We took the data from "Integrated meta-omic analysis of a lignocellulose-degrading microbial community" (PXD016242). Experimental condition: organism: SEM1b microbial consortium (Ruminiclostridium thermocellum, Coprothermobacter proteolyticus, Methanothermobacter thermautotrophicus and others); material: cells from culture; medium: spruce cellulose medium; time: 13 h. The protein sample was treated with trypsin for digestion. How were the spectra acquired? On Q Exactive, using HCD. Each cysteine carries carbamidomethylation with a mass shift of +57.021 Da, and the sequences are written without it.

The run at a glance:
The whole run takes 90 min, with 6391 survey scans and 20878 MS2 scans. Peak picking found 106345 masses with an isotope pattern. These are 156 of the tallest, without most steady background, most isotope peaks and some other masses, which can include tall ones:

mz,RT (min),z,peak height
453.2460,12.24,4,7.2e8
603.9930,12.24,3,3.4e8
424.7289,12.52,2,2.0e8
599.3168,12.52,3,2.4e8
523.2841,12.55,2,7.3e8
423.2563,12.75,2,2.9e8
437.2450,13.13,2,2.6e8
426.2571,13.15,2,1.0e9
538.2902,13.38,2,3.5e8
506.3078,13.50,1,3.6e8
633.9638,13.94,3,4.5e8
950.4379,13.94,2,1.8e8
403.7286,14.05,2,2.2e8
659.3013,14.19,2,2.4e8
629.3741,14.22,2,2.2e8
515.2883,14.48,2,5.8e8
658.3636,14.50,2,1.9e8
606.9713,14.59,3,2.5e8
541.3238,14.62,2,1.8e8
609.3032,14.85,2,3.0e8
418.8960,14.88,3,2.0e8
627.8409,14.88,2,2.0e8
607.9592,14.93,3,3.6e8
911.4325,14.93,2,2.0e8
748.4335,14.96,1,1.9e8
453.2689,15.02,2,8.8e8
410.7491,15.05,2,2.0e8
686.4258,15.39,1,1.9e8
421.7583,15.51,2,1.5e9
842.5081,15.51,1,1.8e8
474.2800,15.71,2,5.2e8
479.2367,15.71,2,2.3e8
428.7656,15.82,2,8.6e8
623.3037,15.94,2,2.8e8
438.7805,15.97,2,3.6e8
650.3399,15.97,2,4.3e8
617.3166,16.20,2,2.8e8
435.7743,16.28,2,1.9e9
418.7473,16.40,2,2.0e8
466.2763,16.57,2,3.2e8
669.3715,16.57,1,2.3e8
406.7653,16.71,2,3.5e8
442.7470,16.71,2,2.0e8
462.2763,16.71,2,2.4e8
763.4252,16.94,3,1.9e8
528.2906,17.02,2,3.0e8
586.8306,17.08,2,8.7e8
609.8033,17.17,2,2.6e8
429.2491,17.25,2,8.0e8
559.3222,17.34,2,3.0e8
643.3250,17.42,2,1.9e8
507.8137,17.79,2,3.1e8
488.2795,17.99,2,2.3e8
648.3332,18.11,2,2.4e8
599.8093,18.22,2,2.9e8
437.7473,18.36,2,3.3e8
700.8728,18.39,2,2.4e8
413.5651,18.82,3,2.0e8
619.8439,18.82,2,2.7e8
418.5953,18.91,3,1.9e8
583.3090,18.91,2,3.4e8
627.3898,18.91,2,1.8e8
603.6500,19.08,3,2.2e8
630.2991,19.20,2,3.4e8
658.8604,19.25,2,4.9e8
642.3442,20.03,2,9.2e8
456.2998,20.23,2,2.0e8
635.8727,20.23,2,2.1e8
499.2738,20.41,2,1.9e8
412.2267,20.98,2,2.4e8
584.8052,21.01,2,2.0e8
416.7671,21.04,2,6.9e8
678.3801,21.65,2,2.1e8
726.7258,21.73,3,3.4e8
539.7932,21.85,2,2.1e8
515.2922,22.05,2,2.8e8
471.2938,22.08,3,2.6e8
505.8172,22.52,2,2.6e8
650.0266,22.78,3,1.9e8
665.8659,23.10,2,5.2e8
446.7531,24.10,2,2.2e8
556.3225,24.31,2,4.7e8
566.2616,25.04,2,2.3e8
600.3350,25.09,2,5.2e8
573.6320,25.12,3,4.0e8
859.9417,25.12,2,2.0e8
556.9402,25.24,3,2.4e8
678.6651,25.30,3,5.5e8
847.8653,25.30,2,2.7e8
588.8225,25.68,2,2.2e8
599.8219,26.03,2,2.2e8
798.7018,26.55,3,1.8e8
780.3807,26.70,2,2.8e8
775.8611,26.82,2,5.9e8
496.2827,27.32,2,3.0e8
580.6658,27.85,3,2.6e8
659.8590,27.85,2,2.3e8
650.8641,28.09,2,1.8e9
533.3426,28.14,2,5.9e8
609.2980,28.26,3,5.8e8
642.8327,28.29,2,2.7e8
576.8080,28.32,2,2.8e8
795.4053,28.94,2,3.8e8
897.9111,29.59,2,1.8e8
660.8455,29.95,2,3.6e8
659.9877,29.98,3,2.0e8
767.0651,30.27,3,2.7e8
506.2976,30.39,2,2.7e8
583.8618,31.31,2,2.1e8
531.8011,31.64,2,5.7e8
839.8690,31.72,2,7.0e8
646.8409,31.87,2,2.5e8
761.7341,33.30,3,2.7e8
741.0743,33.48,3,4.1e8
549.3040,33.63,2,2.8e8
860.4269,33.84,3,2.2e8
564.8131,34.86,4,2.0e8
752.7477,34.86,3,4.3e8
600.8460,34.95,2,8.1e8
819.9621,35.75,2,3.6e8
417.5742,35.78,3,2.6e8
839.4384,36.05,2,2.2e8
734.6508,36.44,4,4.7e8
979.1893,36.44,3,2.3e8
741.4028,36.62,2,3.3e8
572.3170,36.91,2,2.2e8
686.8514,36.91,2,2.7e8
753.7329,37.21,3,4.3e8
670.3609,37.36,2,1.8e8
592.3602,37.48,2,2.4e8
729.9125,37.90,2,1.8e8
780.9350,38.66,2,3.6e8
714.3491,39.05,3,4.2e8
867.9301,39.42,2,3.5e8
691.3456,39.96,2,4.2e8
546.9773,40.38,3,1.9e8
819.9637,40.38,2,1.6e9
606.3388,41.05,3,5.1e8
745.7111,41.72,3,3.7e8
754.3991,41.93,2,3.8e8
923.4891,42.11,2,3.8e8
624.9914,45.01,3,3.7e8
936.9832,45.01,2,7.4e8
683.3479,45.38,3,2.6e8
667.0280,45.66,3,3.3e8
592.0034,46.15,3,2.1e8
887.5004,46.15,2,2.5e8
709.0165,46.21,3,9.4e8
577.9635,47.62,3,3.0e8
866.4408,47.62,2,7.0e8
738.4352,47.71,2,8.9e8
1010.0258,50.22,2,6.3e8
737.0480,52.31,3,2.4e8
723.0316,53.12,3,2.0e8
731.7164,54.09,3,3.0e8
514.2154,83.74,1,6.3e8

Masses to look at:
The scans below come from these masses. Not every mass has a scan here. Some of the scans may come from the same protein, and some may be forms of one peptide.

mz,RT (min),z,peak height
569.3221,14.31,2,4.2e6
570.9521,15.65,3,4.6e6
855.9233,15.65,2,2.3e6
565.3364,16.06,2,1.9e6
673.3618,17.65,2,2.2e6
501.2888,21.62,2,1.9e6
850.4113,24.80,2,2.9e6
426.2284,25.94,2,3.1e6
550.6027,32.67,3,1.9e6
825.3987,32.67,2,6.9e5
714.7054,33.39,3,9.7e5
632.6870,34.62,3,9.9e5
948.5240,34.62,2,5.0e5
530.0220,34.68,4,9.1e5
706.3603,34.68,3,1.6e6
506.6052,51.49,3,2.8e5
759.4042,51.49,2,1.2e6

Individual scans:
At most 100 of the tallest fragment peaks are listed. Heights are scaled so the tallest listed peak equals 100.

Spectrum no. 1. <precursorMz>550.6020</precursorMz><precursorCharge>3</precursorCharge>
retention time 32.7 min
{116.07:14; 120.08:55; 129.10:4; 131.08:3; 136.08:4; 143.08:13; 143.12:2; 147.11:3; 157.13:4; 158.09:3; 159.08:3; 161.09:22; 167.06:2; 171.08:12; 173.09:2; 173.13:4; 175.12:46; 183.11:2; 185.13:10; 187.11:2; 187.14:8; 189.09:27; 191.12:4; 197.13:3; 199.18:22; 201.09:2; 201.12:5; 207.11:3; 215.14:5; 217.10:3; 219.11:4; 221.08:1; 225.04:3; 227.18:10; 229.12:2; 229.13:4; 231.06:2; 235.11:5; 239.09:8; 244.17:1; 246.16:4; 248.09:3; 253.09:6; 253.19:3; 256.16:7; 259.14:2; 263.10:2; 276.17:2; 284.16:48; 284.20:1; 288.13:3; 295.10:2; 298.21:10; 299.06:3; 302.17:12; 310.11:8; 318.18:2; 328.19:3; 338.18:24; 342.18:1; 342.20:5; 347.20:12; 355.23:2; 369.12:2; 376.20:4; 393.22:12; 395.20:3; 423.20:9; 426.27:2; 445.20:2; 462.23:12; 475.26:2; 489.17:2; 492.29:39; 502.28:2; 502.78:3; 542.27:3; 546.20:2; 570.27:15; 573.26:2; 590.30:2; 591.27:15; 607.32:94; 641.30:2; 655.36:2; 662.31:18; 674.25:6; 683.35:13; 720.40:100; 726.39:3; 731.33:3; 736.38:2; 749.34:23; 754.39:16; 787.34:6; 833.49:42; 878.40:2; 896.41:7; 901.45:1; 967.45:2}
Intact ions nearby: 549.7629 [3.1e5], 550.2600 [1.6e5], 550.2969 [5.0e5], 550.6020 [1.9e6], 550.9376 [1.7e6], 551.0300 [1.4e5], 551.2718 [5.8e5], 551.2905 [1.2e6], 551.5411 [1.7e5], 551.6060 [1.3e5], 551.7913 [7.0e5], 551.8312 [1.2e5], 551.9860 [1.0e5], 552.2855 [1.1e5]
First choice: DHGLFLAFSAEDATR
ID confidence: 99%
Competing matches: none in contention
Protein: Homocitrate synthase AksA (aksA, O27667, Methanothermobacter thermautotrophicus)
Identified fragments: imm(F) at 120.08, y1 at 175.12, y7 at 749.34, y6 at 662.31, b7 at 754.39, b5 at 570.27, y5 at 591.27, b6 at 683.35, y4 at 462.23, y3 at 347.20, b4 at 423.20, b3 at 310.11, y8 at 896.41, b2 at 253.09, y1-NH3 at 158.09, a5 at 542.27, a4 at 395.20, a7 at 726.39, y7-H2O at 731.33, a6 at 655.36, y2-NH3 at 259.14, y9 at 967.45, y5-H2O at 573.26, y2 at 276.17, y8-H2O at 878.40, b7-H2O at 736.38, internal GLF at 318.18, y4-NH3 at 445.20, b8 at 901.45, b6++ at 342.18

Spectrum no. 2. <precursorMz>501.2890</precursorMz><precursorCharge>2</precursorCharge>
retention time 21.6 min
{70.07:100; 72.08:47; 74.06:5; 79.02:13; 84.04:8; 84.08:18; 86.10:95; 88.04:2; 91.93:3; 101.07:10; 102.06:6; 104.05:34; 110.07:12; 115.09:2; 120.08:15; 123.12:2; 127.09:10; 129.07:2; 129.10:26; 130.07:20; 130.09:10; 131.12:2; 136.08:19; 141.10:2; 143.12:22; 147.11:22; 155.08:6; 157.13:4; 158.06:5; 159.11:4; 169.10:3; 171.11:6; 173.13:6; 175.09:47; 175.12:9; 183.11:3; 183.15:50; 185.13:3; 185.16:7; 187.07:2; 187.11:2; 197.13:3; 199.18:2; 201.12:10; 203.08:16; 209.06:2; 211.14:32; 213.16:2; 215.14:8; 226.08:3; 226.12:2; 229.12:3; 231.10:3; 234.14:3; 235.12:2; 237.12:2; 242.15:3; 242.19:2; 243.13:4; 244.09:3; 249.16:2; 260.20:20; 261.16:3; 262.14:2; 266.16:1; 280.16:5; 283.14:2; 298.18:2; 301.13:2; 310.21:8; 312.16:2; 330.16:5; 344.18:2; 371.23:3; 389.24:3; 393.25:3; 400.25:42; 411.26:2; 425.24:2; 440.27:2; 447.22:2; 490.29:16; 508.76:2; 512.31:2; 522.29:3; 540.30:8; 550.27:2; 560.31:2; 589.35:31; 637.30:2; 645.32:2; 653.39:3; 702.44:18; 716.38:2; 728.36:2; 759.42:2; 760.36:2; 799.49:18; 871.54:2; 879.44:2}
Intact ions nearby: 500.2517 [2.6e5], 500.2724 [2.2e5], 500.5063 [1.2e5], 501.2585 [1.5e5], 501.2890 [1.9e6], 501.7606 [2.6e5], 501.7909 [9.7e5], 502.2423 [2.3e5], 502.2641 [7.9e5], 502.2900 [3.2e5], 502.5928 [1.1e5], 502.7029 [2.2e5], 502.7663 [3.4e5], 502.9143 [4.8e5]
First choice: MAPLVTELK
ID confidence: 99%
Competing matches: none in contention
Protein: UDP-N-acetylglucosamine 2-epimerase (non-hydrolyzing) (Cthe_2601, A3DIM2, Acetivibrio thermocellus)
Identified fragments: imm(P) at 70.07, imm(L/I) at 86.10, internal PL-CO at 183.15, imm(V) at 72.08, a2 at 175.09, y7++ at 400.25, imm(M) at 104.05, internal PL at 211.14, y5 at 589.35, y1-H2O at 129.10, y1 at 147.11, y2 at 260.20, imm(K-NH3) at 84.08, y7 at 799.49, y6 at 702.44, b2 at 203.08, y4 at 490.29, internal VT at 201.12, y1-NH3 at 130.09, internal PLV at 310.21, internal EL-CO at 215.14, imm(E-H2O) at 84.04, internal PLVTE at 540.30, internal LV-CO at 185.16, imm(E) at 102.06, internal VT-CO at 173.13, imm(T) at 74.06, internal VTE at 330.16, internal EL at 243.13, internal AP at 169.10, y3 at 389.24, internal TE at 231.10, internal PLVTEL at 653.39, internal VT-H2O at 183.11, y3-H2O at 371.23, internal LV at 213.16, internal TEL at 344.18, internal VTE-H2O at 312.16, internal AP-CO at 141.10, internal PLVT at 411.26, y2-H2O at 242.19

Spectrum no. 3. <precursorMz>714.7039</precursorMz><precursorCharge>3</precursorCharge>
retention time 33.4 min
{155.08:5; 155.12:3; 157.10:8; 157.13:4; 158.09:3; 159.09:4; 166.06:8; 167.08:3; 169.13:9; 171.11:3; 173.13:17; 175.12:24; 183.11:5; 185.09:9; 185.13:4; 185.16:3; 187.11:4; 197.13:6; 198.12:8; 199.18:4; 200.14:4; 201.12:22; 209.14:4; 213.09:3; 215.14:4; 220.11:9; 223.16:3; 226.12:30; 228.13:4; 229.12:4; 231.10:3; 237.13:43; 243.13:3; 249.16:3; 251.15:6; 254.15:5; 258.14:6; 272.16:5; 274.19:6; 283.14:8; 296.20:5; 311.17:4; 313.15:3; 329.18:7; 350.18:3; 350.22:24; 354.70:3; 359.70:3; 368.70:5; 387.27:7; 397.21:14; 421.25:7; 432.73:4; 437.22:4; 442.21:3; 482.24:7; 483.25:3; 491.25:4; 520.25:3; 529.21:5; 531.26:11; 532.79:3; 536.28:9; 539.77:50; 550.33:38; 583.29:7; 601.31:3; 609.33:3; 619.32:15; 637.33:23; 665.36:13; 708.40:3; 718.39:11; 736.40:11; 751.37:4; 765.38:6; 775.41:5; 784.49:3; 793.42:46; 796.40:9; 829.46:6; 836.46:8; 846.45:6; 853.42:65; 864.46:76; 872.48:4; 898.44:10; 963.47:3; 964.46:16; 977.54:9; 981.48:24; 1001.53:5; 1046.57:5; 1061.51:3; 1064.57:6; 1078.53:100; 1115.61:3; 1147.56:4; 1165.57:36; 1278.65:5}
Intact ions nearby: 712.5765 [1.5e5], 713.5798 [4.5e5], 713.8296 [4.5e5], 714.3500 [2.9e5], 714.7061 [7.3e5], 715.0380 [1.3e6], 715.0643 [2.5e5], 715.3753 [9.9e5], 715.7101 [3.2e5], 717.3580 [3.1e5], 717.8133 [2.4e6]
First choice: VHIADTVGAISPQGMDYLVR
ID confidence: 99%
Competing matches: none in contention
Protein: Homocitrate synthase AksA (aksA, O27667, Methanothermobacter thermautotrophicus)
Identified fragments: y9 at 1078.53, b9 at 864.46, y7 at 853.42, y9++ at 539.77, b8 at 793.42, b2 at 237.13, y4 at 550.33, y10 at 1165.57, internal PQ at 226.12, y1 at 175.12, y8 at 981.48, b3 at 350.22, b6 at 637.33, internal TV at 201.12, internal TV-CO at 173.13, y8-NH3 at 964.46, b6-H2O at 619.32, b8++ at 397.21, y5 at 665.36, b7-H2O at 718.39, b7 at 736.40, y9-NH3++ at 531.26, b10 at 977.54, y6 at 796.40, internal SP at 185.09, b5 at 536.28, internal VG at 157.10, internal PQ-CO at 198.12, a9 at 836.46, internal PQG at 283.14, y3 at 387.27, b4 at 421.25, internal TVGA at 329.18, y10++ at 583.29, y8-H2O++ at 482.24, y2 at 274.19, b9-H2O at 846.45, internal TVG at 258.14, b11 at 1064.57, internal HI at 251.15, internal AIS-H2O at 254.15, internal PQGMD at 529.21, b8-H2O at 775.41, internal TV-H2O at 183.11, b11-H2O at 1046.57, y11 at 1278.65, internal AIS at 272.16, b7++ at 368.70, y10-H2O at 1147.56, b9++ at 432.73, internal IA-CO at 157.13, internal VGA at 228.13, internal HIAD at 437.22, a2 at 209.14, internal IA at 185.13, y8++ at 491.25, y8-H2O at 963.47, a7 at 708.40, b7-H2O++ at 359.70, y9-NH3 at 1061.51, b11++ at 532.79, a6 at 609.33, y1-NH3 at 158.09, internal HI-CO at 223.16, internal SP-H2O at 167.08, internal SPQ at 313.15

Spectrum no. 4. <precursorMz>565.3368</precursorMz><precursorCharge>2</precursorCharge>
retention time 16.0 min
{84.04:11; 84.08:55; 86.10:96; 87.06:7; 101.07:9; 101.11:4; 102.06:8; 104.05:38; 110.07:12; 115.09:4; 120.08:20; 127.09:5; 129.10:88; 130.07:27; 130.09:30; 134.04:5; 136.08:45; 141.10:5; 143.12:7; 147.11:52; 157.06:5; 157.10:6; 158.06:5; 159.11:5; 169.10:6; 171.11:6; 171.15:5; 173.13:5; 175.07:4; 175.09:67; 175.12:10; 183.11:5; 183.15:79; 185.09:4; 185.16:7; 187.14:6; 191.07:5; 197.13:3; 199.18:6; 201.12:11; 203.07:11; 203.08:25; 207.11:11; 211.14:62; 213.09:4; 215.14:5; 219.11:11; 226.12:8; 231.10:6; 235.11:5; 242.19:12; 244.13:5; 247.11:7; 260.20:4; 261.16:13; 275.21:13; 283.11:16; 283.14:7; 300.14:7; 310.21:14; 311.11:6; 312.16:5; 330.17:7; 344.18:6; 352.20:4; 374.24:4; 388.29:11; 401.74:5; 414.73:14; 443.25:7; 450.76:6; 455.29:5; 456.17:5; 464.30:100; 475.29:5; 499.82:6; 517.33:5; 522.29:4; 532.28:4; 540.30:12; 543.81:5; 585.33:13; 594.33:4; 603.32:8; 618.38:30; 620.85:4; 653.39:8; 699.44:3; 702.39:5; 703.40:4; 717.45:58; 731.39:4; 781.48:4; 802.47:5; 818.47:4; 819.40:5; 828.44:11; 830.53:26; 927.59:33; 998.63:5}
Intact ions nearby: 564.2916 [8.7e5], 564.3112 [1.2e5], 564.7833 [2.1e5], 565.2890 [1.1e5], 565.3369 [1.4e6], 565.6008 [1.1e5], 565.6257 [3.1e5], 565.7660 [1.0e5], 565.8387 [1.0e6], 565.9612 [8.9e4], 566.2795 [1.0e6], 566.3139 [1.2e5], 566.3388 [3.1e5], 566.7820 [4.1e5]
Against scan 2, this peptide measures about 128.10 Da heavier. Shared peaks include that scan's b2 and y1. Shifted by that mass: that scan's y2 to 388.29 (y3 here), y3 to 517.33 (y4 here), y4 to 618.38 (y5 here), y5 to 717.45 (y6 here), y6 to 830.53 (y7 here).
First choice: MAPLVTELKK
ID confidence: 99%
Competing matches: none in contention
Protein: UDP-N-acetylglucosamine 2-epimerase (non-hydrolyzing) (Cthe_2601, A3DIM2, Acetivibrio thermocellus)
Identified fragments: y8++ at 464.30, imm(L/I) at 86.10, y1-H2O at 129.10, internal PL-CO at 183.15, a2 at 175.09, internal PL at 211.14, y6 at 717.45, imm(K-NH3) at 84.08, y1 at 147.11, imm(M) at 104.05, y8 at 927.59, y1-NH3 at 130.09, y5 at 618.38, y7 at 830.53, b2 at 203.08, internal PLV at 310.21, y2 at 275.21, internal LK at 242.19, internal PLVTE at 540.30, imm(E-H2O) at 84.04, internal VT at 201.12, y3 at 388.29, internal PLVTEL at 653.39, imm(E) at 102.06, internal VTE at 330.17, internal LVTE at 443.25, b3 at 300.14, internal TE at 231.10, y9++ at 499.82, internal AP at 169.10, internal TEL at 344.18, y4 at 517.33, internal VT-H2O at 183.11, internal VTE-H2O at 312.16, y8-H2O++ at 455.29, y9 at 998.63, internal AP-CO at 141.10, internal VT-CO at 173.13, internal TE-H2O at 213.09, imm(K) at 101.11, y6-H2O at 699.44

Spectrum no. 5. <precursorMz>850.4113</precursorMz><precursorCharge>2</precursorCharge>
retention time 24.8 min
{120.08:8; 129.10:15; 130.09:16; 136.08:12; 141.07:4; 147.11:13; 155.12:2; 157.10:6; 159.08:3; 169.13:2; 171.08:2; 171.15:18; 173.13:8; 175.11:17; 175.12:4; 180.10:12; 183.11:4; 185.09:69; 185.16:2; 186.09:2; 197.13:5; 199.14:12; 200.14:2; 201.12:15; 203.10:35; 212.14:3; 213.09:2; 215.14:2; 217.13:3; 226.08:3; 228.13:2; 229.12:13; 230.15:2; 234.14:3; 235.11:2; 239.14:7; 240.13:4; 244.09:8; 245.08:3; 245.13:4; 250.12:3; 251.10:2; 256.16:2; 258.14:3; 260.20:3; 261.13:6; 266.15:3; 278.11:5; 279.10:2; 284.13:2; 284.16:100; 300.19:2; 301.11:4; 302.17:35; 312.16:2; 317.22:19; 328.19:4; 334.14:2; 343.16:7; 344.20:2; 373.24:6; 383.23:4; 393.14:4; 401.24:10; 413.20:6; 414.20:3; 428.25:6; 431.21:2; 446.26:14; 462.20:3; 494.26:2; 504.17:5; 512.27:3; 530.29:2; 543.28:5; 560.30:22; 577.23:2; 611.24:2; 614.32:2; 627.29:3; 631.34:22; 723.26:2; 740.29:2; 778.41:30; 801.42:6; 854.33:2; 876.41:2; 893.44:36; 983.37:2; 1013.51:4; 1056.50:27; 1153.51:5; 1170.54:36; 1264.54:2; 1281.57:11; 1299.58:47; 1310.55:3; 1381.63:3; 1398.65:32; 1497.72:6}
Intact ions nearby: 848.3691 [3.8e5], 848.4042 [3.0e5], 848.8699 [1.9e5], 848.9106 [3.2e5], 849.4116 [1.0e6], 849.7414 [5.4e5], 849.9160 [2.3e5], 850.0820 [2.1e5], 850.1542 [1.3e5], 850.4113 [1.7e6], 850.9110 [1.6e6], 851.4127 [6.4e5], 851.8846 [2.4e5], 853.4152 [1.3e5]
First choice: TTVVENYDFANEGLK
ID confidence: 99%
Competing matches: none in contention
Protein: UDP-N-acetylglucosamine 2-epimerase (non-hydrolyzing) (Cthe_2601, A3DIM2, Acetivibrio thermocellus)
Identified fragments: b3-H2O at 284.16, b2-H2O at 185.09, y11 at 1299.58, y10 at 1170.54, y8 at 893.44, b2 at 203.10, b3 at 302.17, y12 at 1398.65, y7 at 778.41, y9 at 1056.50, y5 at 560.30, y6 at 631.34, y3 at 317.22, internal VV-CO at 171.15, a2 at 175.11, y1-NH3 at 130.09, y1-H2O at 129.10, internal TV at 201.12, y4 at 446.26, internal VE at 229.12, y1 at 147.11, imm(Y) at 136.08, internal VV at 199.14, y11-H2O at 1281.57, b4 at 401.24, imm(F) at 120.08, internal TV-CO at 173.13, internal EN at 244.09, internal VEN at 343.16, a4 at 373.24, y4-H2O at 428.25, y13 at 1497.72, y10-NH3 at 1153.51, internal NY at 278.11, y5-NH3 at 543.28, internal NEG at 301.11, b4-H2O at 383.23, internal NYD at 393.14, internal TV-H2O at 183.11, internal VVE at 328.19, internal EN-H2O at 226.08, internal NY-CO at 250.12, y12-NH3 at 1381.63, y2 at 260.20, b5-H2O at 512.27, internal NEGL at 414.20, b6-NH3 at 627.29, internal FANE at 462.20, y3-NH3 at 300.19, internal YD at 279.10, internal YD-CO at 251.10, y8-NH3 at 876.41, internal DFA at 334.14, internal AN at 186.09, b5 at 530.29, y6-NH3 at 614.32

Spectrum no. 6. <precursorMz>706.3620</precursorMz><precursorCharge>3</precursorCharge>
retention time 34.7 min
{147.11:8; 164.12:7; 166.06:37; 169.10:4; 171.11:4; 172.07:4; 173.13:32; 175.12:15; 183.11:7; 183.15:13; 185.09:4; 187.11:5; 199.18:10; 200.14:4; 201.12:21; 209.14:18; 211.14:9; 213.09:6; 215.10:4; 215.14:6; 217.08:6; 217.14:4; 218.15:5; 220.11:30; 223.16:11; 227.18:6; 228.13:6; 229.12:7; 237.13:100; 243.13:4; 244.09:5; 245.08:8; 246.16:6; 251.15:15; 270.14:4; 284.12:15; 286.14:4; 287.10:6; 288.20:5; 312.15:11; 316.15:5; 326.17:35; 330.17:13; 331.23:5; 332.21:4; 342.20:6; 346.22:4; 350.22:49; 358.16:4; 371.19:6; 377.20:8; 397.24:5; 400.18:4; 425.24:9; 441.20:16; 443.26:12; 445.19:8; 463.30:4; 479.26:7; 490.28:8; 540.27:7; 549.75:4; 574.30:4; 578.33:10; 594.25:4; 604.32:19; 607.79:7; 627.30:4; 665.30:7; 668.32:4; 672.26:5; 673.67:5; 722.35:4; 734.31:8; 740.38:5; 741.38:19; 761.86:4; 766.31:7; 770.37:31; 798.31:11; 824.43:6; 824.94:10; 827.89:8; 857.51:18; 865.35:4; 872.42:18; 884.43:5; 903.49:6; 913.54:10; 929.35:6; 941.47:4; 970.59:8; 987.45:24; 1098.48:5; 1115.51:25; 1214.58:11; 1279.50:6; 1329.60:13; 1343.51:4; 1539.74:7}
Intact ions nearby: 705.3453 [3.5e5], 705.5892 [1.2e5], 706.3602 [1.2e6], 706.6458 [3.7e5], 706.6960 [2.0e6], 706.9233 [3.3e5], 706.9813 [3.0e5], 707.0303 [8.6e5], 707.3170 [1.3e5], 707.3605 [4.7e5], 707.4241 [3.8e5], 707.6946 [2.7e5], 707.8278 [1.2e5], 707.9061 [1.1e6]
First choice: VHLIDPLDVQDMHNLMAR
ID confidence: 99%
Competing matches: none in contention
Protein: UDP-N-acetylglucosamine 2-epimerase (non-hydrolyzing) (Cthe_2601, A3DIM2, Acetivibrio thermocellus)
Identified fragments: b2 at 237.13, b3 at 350.22, internal IDP at 326.17, y13++ at 770.37, y9 at 1115.51, y8 at 987.45, y6 at 741.38, y5 at 604.32, a2 at 209.14, y7 at 872.42, internal DPLD at 441.20, internal HL at 251.15, y1 at 175.12, y11 at 1329.60, internal PL-CO at 183.15, y10 at 1214.58, internal HL-CO at 223.16, b5 at 578.33, internal LI-CO at 199.18, internal PL at 211.14, internal PLDV at 425.24, y3 at 377.20, y4 at 490.28, y14++ at 827.89, y13 at 1539.74, internal HLID at 479.26, internal ID at 229.12, y10++ at 607.79, y11++ at 665.30, internal DP at 213.09, internal VQ at 228.13, b8 at 903.49, y2 at 246.16, internal LI at 227.18, y6++ at 371.19, internal LID at 342.20, y15++ at 884.43, y9-NH3 at 1098.48, internal QD at 244.09, internal DV-CO at 187.11, internal VQ-CO at 200.14, internal DP-CO at 185.09, y13-NH3++ at 761.86, b3-H2O at 332.21, y9-NH3++ at 549.75, internal PLDVQD at 668.32, b4 at 463.30, internal DV at 215.10
Probable co-eluting peptide: LSELLGQEVILAK, 2+, precursor 706.92. Ions: y1 at 147.11, b2 at 201.12, y2 at 218.15, b3 at 330.17, y3 at 331.23, y8 at 857.51, y9 at 970.59

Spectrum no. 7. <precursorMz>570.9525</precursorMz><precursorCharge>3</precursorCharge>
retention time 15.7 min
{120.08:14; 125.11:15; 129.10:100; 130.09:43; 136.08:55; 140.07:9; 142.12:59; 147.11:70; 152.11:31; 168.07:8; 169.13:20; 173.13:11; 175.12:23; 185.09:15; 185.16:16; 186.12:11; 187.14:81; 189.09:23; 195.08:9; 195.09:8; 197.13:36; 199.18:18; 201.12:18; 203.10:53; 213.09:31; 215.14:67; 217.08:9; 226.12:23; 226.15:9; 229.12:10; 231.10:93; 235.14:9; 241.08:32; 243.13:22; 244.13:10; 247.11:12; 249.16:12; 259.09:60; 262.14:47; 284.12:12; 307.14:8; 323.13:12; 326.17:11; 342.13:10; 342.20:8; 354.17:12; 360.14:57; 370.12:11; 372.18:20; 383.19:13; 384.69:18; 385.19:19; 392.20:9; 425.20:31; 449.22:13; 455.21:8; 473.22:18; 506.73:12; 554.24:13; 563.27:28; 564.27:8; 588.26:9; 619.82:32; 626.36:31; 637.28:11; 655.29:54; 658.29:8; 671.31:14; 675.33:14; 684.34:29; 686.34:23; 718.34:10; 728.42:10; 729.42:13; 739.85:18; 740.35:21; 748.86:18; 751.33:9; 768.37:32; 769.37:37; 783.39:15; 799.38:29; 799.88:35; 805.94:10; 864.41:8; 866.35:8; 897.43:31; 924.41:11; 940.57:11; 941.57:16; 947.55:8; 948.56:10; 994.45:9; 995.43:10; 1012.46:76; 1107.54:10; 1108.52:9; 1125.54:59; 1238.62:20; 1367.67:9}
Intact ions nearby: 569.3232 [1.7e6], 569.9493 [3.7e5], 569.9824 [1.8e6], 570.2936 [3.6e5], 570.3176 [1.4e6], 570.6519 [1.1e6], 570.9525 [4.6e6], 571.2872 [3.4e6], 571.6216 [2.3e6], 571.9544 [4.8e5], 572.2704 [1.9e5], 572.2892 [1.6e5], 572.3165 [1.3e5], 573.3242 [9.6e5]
First choice: LTEELLDNKTEYDK
ID confidence: 99%
Competing matches: none in contention
Protein: UDP-N-acetylglucosamine 2-epimerase (non-hydrolyzing) (Cthe_2601, A3DIM2, Acetivibrio thermocellus)
Identified fragments: y1-H2O at 129.10, internal TE at 231.10, a2 at 187.14, y8 at 1012.46, y1 at 147.11, b2 at 215.14, internal EE at 259.09, y9 at 1125.54, internal TEE at 360.14, imm(Y) at 136.08, y5 at 655.29, internal TE-CO at 203.10, y2 at 262.14, y1-NH3 at 130.09, b2-H2O at 197.13, y13++ isotope at 799.88, y10++ at 619.82, internal EE-H2O at 241.08, internal TE-H2O at 213.09, y3 at 425.20, y7 at 897.43, y11++ at 684.34, y13++ at 799.38, y9++ at 563.27, internal EL at 243.13, y12-NH3++ at 740.35, internal EEL at 372.18, y10 at 1238.62, internal LD-CO at 201.12, y12-H2O++ at 739.85, b4 at 473.22, y12++ at 748.86, y6 at 783.39, y11-H2O++ at 675.33, y4 at 554.24, y6-H2O++ at 383.19, y7++ at 449.22, y8++ at 506.73, internal EEL-H2O at 354.17, b3-H2O at 326.17, y5-H2O at 637.28, y2-H2O at 244.13, internal TEE-H2O at 342.13, y8-NH3 at 995.43, y9-H2O at 1107.54, internal LD at 229.12, y11 at 1367.67, y8-H2O at 994.45, y9-NH3 at 1108.52, y6++ at 392.20, b4-H2O at 455.21, internal LLD at 342.20

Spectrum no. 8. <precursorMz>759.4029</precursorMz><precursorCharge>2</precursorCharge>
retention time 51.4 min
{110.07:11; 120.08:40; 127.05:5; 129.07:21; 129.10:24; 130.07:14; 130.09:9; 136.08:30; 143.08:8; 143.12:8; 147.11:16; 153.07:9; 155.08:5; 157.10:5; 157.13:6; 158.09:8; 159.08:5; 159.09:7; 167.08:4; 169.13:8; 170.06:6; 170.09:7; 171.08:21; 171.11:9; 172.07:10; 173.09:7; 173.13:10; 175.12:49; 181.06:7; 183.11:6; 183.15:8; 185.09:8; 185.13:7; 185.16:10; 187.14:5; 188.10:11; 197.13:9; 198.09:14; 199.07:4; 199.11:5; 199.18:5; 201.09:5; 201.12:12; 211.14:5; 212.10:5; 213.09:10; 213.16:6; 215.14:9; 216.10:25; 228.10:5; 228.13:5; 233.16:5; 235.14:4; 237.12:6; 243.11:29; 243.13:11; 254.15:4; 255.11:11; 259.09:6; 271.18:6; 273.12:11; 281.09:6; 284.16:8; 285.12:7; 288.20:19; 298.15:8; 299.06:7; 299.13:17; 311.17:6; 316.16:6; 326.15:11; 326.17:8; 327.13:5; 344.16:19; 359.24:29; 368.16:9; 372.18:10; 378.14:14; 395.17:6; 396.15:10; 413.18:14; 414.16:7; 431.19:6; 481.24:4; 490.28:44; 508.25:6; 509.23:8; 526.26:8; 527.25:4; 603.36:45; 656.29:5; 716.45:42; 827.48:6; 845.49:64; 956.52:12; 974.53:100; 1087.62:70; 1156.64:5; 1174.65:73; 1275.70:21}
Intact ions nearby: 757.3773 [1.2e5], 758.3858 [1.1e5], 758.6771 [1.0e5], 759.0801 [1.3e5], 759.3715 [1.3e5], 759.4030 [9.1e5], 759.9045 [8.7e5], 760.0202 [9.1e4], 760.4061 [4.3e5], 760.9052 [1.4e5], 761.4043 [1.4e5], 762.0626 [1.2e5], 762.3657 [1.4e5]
First choice: AGNTSLEELIMALR
ID confidence: 99%
Competing matches: none in contention
Protein: Homocitrate synthase AksA (aksA, O27667, Methanothermobacter thermautotrophicus)
Identified fragments: y8 at 974.53, y10 at 1174.65, y9 at 1087.62, y7 at 845.49, y1 at 175.12, y5 at 603.36, y4 at 490.28, y6 at 716.45, b3 at 243.11, y3 at 359.24, internal NT at 216.10, b2 at 129.07, y11 at 1275.70, y2 at 288.20, b4 at 344.16, internal NT-H2O at 198.09, b5-H2O at 413.18, internal SL at 201.12, y8-H2O at 956.52, internal GNT at 273.12, internal LE at 243.13, internal GNT-H2O at 255.11, internal NT-CO at 188.10, b4-H2O at 326.15, internal LEE at 372.18, internal GN at 172.07, internal SL-CO at 173.13, internal LE-CO at 215.14, y1-NH3 at 158.09, b6-H2O at 526.26, internal AL at 185.13, b5-NH3 at 414.16, y2-NH3 at 271.18, internal AL-CO at 157.13, b5 at 431.19, internal EE at 259.09, a4 at 316.16, y7-H2O at 827.48, internal SL-H2O at 183.11, y10-H2O at 1156.64, b4-NH3 at 327.13, b7-NH3 at 656.29, b6-NH3 at 527.25

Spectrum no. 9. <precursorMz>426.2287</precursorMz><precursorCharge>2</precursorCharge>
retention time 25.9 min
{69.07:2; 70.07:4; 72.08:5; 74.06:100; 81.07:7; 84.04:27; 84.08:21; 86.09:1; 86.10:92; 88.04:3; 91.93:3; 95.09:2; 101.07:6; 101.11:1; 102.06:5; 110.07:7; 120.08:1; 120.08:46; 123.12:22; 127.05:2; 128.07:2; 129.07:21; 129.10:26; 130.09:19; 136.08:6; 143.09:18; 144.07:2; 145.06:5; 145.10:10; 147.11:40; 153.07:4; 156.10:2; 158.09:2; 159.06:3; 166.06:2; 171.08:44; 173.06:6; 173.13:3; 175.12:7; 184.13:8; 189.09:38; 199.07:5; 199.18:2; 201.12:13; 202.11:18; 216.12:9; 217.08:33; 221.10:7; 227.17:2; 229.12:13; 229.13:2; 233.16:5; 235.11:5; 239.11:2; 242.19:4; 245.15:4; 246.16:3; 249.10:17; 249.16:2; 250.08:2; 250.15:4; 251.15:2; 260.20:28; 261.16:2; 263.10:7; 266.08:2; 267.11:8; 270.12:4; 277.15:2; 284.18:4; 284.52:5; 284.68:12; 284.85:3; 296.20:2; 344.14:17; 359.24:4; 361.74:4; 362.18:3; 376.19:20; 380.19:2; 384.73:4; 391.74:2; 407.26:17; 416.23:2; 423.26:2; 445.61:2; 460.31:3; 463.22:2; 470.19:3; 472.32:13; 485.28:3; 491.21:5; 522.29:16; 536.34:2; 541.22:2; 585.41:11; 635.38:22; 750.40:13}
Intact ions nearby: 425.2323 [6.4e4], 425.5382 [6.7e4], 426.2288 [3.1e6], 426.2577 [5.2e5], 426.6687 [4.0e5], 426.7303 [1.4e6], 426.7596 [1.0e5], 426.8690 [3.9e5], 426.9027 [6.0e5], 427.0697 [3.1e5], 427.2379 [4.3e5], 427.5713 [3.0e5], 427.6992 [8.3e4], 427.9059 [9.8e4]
First choice: TDLDFLK
ID confidence: 99%
Competing matches: none in contention
Protein: Homocitrate synthase AksA (aksA, O27667, Methanothermobacter thermautotrophicus)
Identified fragments: a1 at 74.06, imm(L/I) at 86.10, imm(F) at 120.08, y1 at 147.11, a2 at 189.09, b2 at 217.08, y2 at 260.20, y1-H2O at 129.10, y5 at 635.38, imm(K-NH3) at 84.08, internal LDF at 376.19, y1-NH3 at 130.09, y3 at 407.26, internal DLD at 344.14, y4 at 522.29, y6 at 750.40, internal DL at 229.12, internal DL-CO at 201.12, internal DF at 263.10, b2-H2O at 199.07, internal DLDF at 491.21, internal DF-CO at 235.11, internal FL-CO at 233.16, y2-H2O at 242.19, imm(D) at 88.04, internal FL at 261.16, imm(K) at 101.11

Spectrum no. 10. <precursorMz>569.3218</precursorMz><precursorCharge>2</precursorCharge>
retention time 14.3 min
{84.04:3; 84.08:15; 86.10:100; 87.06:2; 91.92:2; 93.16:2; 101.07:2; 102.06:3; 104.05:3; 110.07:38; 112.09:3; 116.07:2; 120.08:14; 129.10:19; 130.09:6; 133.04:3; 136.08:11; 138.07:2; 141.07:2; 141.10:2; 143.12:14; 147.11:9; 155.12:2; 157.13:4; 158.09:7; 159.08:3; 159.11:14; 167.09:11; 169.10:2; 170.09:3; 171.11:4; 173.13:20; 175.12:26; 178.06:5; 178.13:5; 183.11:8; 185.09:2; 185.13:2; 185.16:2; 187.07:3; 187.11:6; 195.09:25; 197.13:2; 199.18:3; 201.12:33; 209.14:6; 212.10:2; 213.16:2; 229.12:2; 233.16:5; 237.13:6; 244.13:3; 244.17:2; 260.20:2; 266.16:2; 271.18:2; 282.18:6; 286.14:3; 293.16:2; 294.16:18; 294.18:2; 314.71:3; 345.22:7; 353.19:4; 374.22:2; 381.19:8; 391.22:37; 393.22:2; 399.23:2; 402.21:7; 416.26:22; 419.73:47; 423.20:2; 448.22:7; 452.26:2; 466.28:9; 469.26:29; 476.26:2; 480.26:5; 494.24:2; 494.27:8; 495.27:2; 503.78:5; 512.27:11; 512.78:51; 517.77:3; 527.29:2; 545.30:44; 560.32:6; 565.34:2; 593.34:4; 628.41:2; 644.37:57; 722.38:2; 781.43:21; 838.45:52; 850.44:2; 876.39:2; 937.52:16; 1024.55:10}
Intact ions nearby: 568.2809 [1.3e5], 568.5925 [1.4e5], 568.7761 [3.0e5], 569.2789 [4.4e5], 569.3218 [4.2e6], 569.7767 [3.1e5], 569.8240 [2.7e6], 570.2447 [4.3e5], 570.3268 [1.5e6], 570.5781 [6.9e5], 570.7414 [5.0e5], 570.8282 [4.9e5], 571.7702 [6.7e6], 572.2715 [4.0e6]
First choice: ISVGHVEAGLR
ID confidence: 99%
Competing matches: none in contention
Protein: UDP-N-acetylglucosamine 2-epimerase (non-hydrolyzing) (Cthe_2601, A3DIM2, Acetivibrio thermocellus)
Identified fragments: imm(L/I) at 86.10, y6 at 644.37, y8 at 838.45, y10++ at 512.78, y8++ at 419.73, y5 at 545.30, imm(H) at 110.07, y7++ at 391.22, b2 at 201.12, y9++ at 469.26, y1 at 175.12, internal GH at 195.09, y4 at 416.26, y7 at 781.43, a2 at 173.13, internal VGH at 294.16, y9 at 937.52, internal GL-CO at 143.12, internal SV-CO at 159.11, internal GH-CO at 167.09, y10 at 1024.55, a5 at 466.28, b5 at 494.27, b2-H2O at 183.11, internal SVGH at 381.19, y1-NH3 at 158.09, y3 at 345.22, precursor-H2O++ at 560.32, internal HV at 237.13, b3-H2O at 282.18, internal HV-CO at 209.14, internal SV at 187.11, y10-H2O++ at 503.78, internal GL at 171.11, b6 at 593.34, imm(R-NH3) at 112.09, imm(E) at 102.06, internal SVG at 244.13, imm(E-H2O) at 84.04, internal VE at 229.12, internal GHVE at 423.20, a6 at 565.34, y5-H2O at 527.29, b9 at 850.44, b7 at 722.38, b5-H2O at 476.26, y2-NH3 at 271.18, internal VGHV at 393.22, internal SV-H2O at 169.10, y4-NH3 at 399.23

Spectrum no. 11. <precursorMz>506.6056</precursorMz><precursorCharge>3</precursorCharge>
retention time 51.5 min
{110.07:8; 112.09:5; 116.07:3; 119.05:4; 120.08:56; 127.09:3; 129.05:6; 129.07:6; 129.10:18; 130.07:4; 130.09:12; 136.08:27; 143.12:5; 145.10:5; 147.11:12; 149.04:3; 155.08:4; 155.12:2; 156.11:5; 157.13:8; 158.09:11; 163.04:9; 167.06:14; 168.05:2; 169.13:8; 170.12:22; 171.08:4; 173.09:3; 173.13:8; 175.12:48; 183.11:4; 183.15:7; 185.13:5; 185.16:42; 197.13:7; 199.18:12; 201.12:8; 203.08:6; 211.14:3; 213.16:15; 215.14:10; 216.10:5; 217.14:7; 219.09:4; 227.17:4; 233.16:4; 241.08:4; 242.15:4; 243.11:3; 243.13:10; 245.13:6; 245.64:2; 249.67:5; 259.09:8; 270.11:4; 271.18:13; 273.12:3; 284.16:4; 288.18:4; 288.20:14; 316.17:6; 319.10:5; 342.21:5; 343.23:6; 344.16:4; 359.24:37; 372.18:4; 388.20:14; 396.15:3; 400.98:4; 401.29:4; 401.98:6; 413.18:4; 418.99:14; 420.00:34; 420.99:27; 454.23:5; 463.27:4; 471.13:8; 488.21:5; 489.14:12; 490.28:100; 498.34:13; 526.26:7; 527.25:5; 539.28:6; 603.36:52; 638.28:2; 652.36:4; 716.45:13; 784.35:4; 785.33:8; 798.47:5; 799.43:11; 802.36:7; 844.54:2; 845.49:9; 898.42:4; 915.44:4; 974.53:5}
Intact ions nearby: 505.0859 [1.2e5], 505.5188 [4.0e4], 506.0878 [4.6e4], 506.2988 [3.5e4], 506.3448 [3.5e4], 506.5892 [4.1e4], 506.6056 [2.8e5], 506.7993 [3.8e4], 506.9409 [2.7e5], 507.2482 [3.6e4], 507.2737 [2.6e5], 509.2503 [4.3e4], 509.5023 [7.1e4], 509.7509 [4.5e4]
The same neutral mass as scan 8, in a different charge state and at about the same time. The peaks in common include that scan's y1, y2, y3, y4, y5, y6, y7 and y8.
First choice: AGNTSLEELIMALR
ID confidence: 99%
Competing matches: none in contention
Protein: Homocitrate synthase AksA (aksA, O27667, Methanothermobacter thermautotrophicus)
Identified fragments: y4 at 490.28, y5 at 603.36, y1 at 175.12, y3 at 359.24, y2 at 288.20, y6 at 716.45, y2-NH3 at 271.18, y1-NH3 at 158.09, y7 at 845.49, b8-NH3 at 785.33, b8 at 802.36, b6-H2O at 526.26, internal IMA at 316.17, b2 at 129.07, y8 at 974.53, imm(R-NH3) at 112.09, y3-NH3 at 342.21, b6-NH3 at 527.25, b9 at 915.44, b4 at 344.16, internal LEE at 372.18, b5-H2O at 413.18, b9-NH3 at 898.42, b8-H2O at 784.35, b3 at 243.11, internal GNT at 273.12, y4++ at 245.64

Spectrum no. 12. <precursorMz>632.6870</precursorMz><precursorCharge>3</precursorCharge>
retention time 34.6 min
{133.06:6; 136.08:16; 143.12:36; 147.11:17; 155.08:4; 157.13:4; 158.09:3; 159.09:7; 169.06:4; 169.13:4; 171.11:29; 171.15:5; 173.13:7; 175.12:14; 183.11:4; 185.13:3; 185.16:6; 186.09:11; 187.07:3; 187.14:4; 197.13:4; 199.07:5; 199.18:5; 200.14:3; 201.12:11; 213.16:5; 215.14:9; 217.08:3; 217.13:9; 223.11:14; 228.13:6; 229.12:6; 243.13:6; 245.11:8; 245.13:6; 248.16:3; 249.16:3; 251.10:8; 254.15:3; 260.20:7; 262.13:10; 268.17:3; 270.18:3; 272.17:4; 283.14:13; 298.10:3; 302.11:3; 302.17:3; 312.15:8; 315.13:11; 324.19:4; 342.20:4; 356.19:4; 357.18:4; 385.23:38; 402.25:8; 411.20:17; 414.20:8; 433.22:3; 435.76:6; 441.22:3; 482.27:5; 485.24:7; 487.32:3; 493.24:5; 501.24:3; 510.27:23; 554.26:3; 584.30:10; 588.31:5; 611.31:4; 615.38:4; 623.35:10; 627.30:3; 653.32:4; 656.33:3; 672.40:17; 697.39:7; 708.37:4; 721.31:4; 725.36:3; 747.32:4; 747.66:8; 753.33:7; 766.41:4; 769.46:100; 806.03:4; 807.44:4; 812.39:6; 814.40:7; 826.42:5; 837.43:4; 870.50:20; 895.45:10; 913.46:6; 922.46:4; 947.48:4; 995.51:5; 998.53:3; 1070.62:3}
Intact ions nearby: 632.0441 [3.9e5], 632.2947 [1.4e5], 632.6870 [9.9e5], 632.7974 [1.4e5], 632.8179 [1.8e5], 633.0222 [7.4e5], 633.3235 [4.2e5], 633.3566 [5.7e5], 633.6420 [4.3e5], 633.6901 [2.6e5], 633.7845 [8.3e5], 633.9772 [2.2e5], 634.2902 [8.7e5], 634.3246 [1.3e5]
First choice: AVGQEVLESLTPGQQVIK
ID confidence: 99%
Competing matches: none in contention
Protein: Signal recognition particle protein (ffh, A3DDH6, Acetivibrio thermocellus)
Identified fragments: y7 at 769.46, y7++ at 385.23, a2 at 143.12, b2 at 171.11, internal PGQQV at 510.27, y8 at 870.50, y6 at 672.40, internal PGQQ at 411.20, y1 at 147.11, internal PGQ at 283.14, internal GQ at 186.09, internal GQE at 315.13, internal SL at 201.12, b9-H2O at 895.45, b6 at 584.30, internal PGQQVI at 623.35, internal LT at 215.14, internal VGQE at 414.20, internal SL-CO at 173.13, y2 at 260.20, b7 at 697.39, b5 at 485.24, b9 at 913.46, b3 at 228.13, internal LE at 243.13, internal EV at 229.12, internal VL-CO at 185.16, y8++ at 435.76, internal VL at 213.16, internal ES-H2O at 199.07, internal PG at 155.08, internal LT-H2O at 197.13, internal QEV at 357.18, internal SL-H2O at 183.11, b4 at 356.19, y5 at 615.38, internal EVL at 342.20, internal LT-CO at 187.14, internal EVL-H2O at 324.19, a3 at 200.14, internal SLT at 302.17, internal GQ-CO at 158.09, internal ES at 217.08, y4 at 487.32, y10 at 1070.62

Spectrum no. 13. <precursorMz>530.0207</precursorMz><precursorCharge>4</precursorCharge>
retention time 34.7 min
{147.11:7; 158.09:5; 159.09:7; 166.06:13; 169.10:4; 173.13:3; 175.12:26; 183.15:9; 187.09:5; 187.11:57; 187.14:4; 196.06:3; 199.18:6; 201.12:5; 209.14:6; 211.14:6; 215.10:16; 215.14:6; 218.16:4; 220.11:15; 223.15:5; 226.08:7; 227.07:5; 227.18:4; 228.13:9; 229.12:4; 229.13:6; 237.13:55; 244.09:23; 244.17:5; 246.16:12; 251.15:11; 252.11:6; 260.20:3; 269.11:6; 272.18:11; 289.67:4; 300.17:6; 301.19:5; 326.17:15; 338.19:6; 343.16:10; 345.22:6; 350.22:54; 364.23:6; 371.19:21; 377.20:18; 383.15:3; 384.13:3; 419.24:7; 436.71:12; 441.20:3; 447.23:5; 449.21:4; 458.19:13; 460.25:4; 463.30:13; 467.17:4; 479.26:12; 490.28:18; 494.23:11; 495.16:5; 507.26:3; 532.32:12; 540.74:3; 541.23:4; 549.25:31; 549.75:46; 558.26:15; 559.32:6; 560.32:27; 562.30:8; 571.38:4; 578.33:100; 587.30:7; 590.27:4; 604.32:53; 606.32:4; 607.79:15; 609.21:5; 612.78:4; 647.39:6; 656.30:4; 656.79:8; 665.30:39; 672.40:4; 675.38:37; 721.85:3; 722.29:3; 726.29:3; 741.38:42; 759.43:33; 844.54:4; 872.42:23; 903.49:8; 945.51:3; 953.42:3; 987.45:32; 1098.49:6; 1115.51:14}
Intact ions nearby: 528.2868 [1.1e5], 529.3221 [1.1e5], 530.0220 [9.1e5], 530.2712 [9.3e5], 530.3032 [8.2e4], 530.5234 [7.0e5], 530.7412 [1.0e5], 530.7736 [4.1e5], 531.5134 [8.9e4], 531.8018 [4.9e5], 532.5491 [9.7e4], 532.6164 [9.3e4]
The same neutral mass as scan 6, at another charge and at about the same time. Shared peaks include that scan's y5, y6, y6++, y7, y8, y9, y10++ and y11++.
First choice: VHLIDPLDVQDMHNLMAR
ID confidence: 99%
Competing matches: none in contention
Protein: UDP-N-acetylglucosamine 2-epimerase (non-hydrolyzing) (Cthe_2601, A3DIM2, Acetivibrio thermocellus)
Identified fragments: b5 at 578.33, internal DV-CO at 187.11, b2 at 237.13, b3 at 350.22, y5 at 604.32, y9-NH3++ at 549.75, y6 at 741.38, y11++ at 665.30, b6 at 675.38, y8 at 987.45, y9-H2O++ at 549.25, b5-H2O at 560.32, y1 at 175.12, y7 at 872.42, internal QD at 244.09, y6++ at 371.19, y4 at 490.28, y3 at 377.20, internal DV at 215.10, internal IDP at 326.17, y9++ at 558.26, y10++ at 607.79, y9 at 1115.51, internal DVQD at 458.19, b4 at 463.30, y7++ at 436.71, internal HLID at 479.26, y2 at 246.16, y8++ at 494.23, internal HL at 251.15, internal DVQ at 343.16, internal PL-CO at 183.15, internal VQ at 228.13, y11-NH3++ at 656.79, b8 at 903.49, y5-NH3 at 587.30, b6++ at 338.19, internal MH at 269.11, a6 at 647.39, a2 at 209.14, internal HLI at 364.23, internal LI-CO at 199.18, internal PL at 211.14, y9-NH3 at 1098.49, y2-NH3 at 229.13, internal HN at 252.11, internal ID-CO at 201.12, y1-NH3 at 158.09, internal HL-CO at 223.15, y11-H2O++ at 656.30, b5++ at 289.67, internal ID at 229.12, internal LI at 227.18, y12++ at 721.85, internal MHN at 383.15, internal DPLD at 441.20, internal DMH at 384.13

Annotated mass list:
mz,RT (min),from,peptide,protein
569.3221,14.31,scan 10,ISVGHVEAGLR,UDP-N-acetylglucosamine 2-epimerase (non-hydrolyzing) (A3DIM2)
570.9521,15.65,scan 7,LTEELLDNKTEYDK,UDP-N-acetylglucosamine 2-epimerase (non-hydrolyzing) (A3DIM2)
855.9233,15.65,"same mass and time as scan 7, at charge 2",LTEELLDNKTEYDK,UDP-N-acetylglucosamine 2-epimerase (non-hydrolyzing) (A3DIM2)
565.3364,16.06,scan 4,MAPLVTELKK,UDP-N-acetylglucosamine 2-epimerase (non-hydrolyzing) (A3DIM2)
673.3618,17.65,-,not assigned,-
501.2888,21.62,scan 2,MAPLVTELK,UDP-N-acetylglucosamine 2-epimerase (non-hydrolyzing) (A3DIM2)
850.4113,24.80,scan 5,TTVVENYDFANEGLK,UDP-N-acetylglucosamine 2-epimerase (non-hydrolyzing) (A3DIM2)
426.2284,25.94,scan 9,TDLDFLK,aksA
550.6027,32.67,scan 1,DHGLFLAFSAEDATR,aksA
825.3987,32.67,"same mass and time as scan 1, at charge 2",DHGLFLAFSAEDATR,aksA
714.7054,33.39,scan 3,VHIADTVGAISPQGMDYLVR,aksA
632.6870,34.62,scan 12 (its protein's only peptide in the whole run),AVGQEVLESLTPGQQVIK,ffh (rests on one peptide)
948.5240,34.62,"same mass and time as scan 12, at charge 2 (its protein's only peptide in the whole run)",AVGQEVLESLTPGQQVIK,ffh (rests on one peptide)
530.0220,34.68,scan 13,VHLIDPLDVQDMHNLMAR,UDP-N-acetylglucosamine 2-epimerase (non-hydrolyzing) (A3DIM2)
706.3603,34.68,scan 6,VHLIDPLDVQDMHNLMAR,UDP-N-acetylglucosamine 2-epimerase (non-hydrolyzing) (A3DIM2)
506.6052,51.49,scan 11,AGNTSLEELIMALR,aksA
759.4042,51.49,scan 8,AGNTSLEELIMALR,aksA

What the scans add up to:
- Scans 1, 3, 8, 9 and 11: 4 peptides of Homocitrate synthase AksA (aksA, O27667, Methanothermobacter thermautotrophicus). These scans cover residues 142-163, 177-196 and 243-256 of its 391 residues.
- Scans 2, 4, 5, 6, 7, 10 and 13: 6 peptides of UDP-N-acetylglucosamine 2-epimerase (non-hydrolyzing) (Cthe_2601, A3DIM2, Acetivibrio thermocellus). These scans cover residues 19-28, 114-124, 182-196, 262-279 and 332-345 of its 384 residues.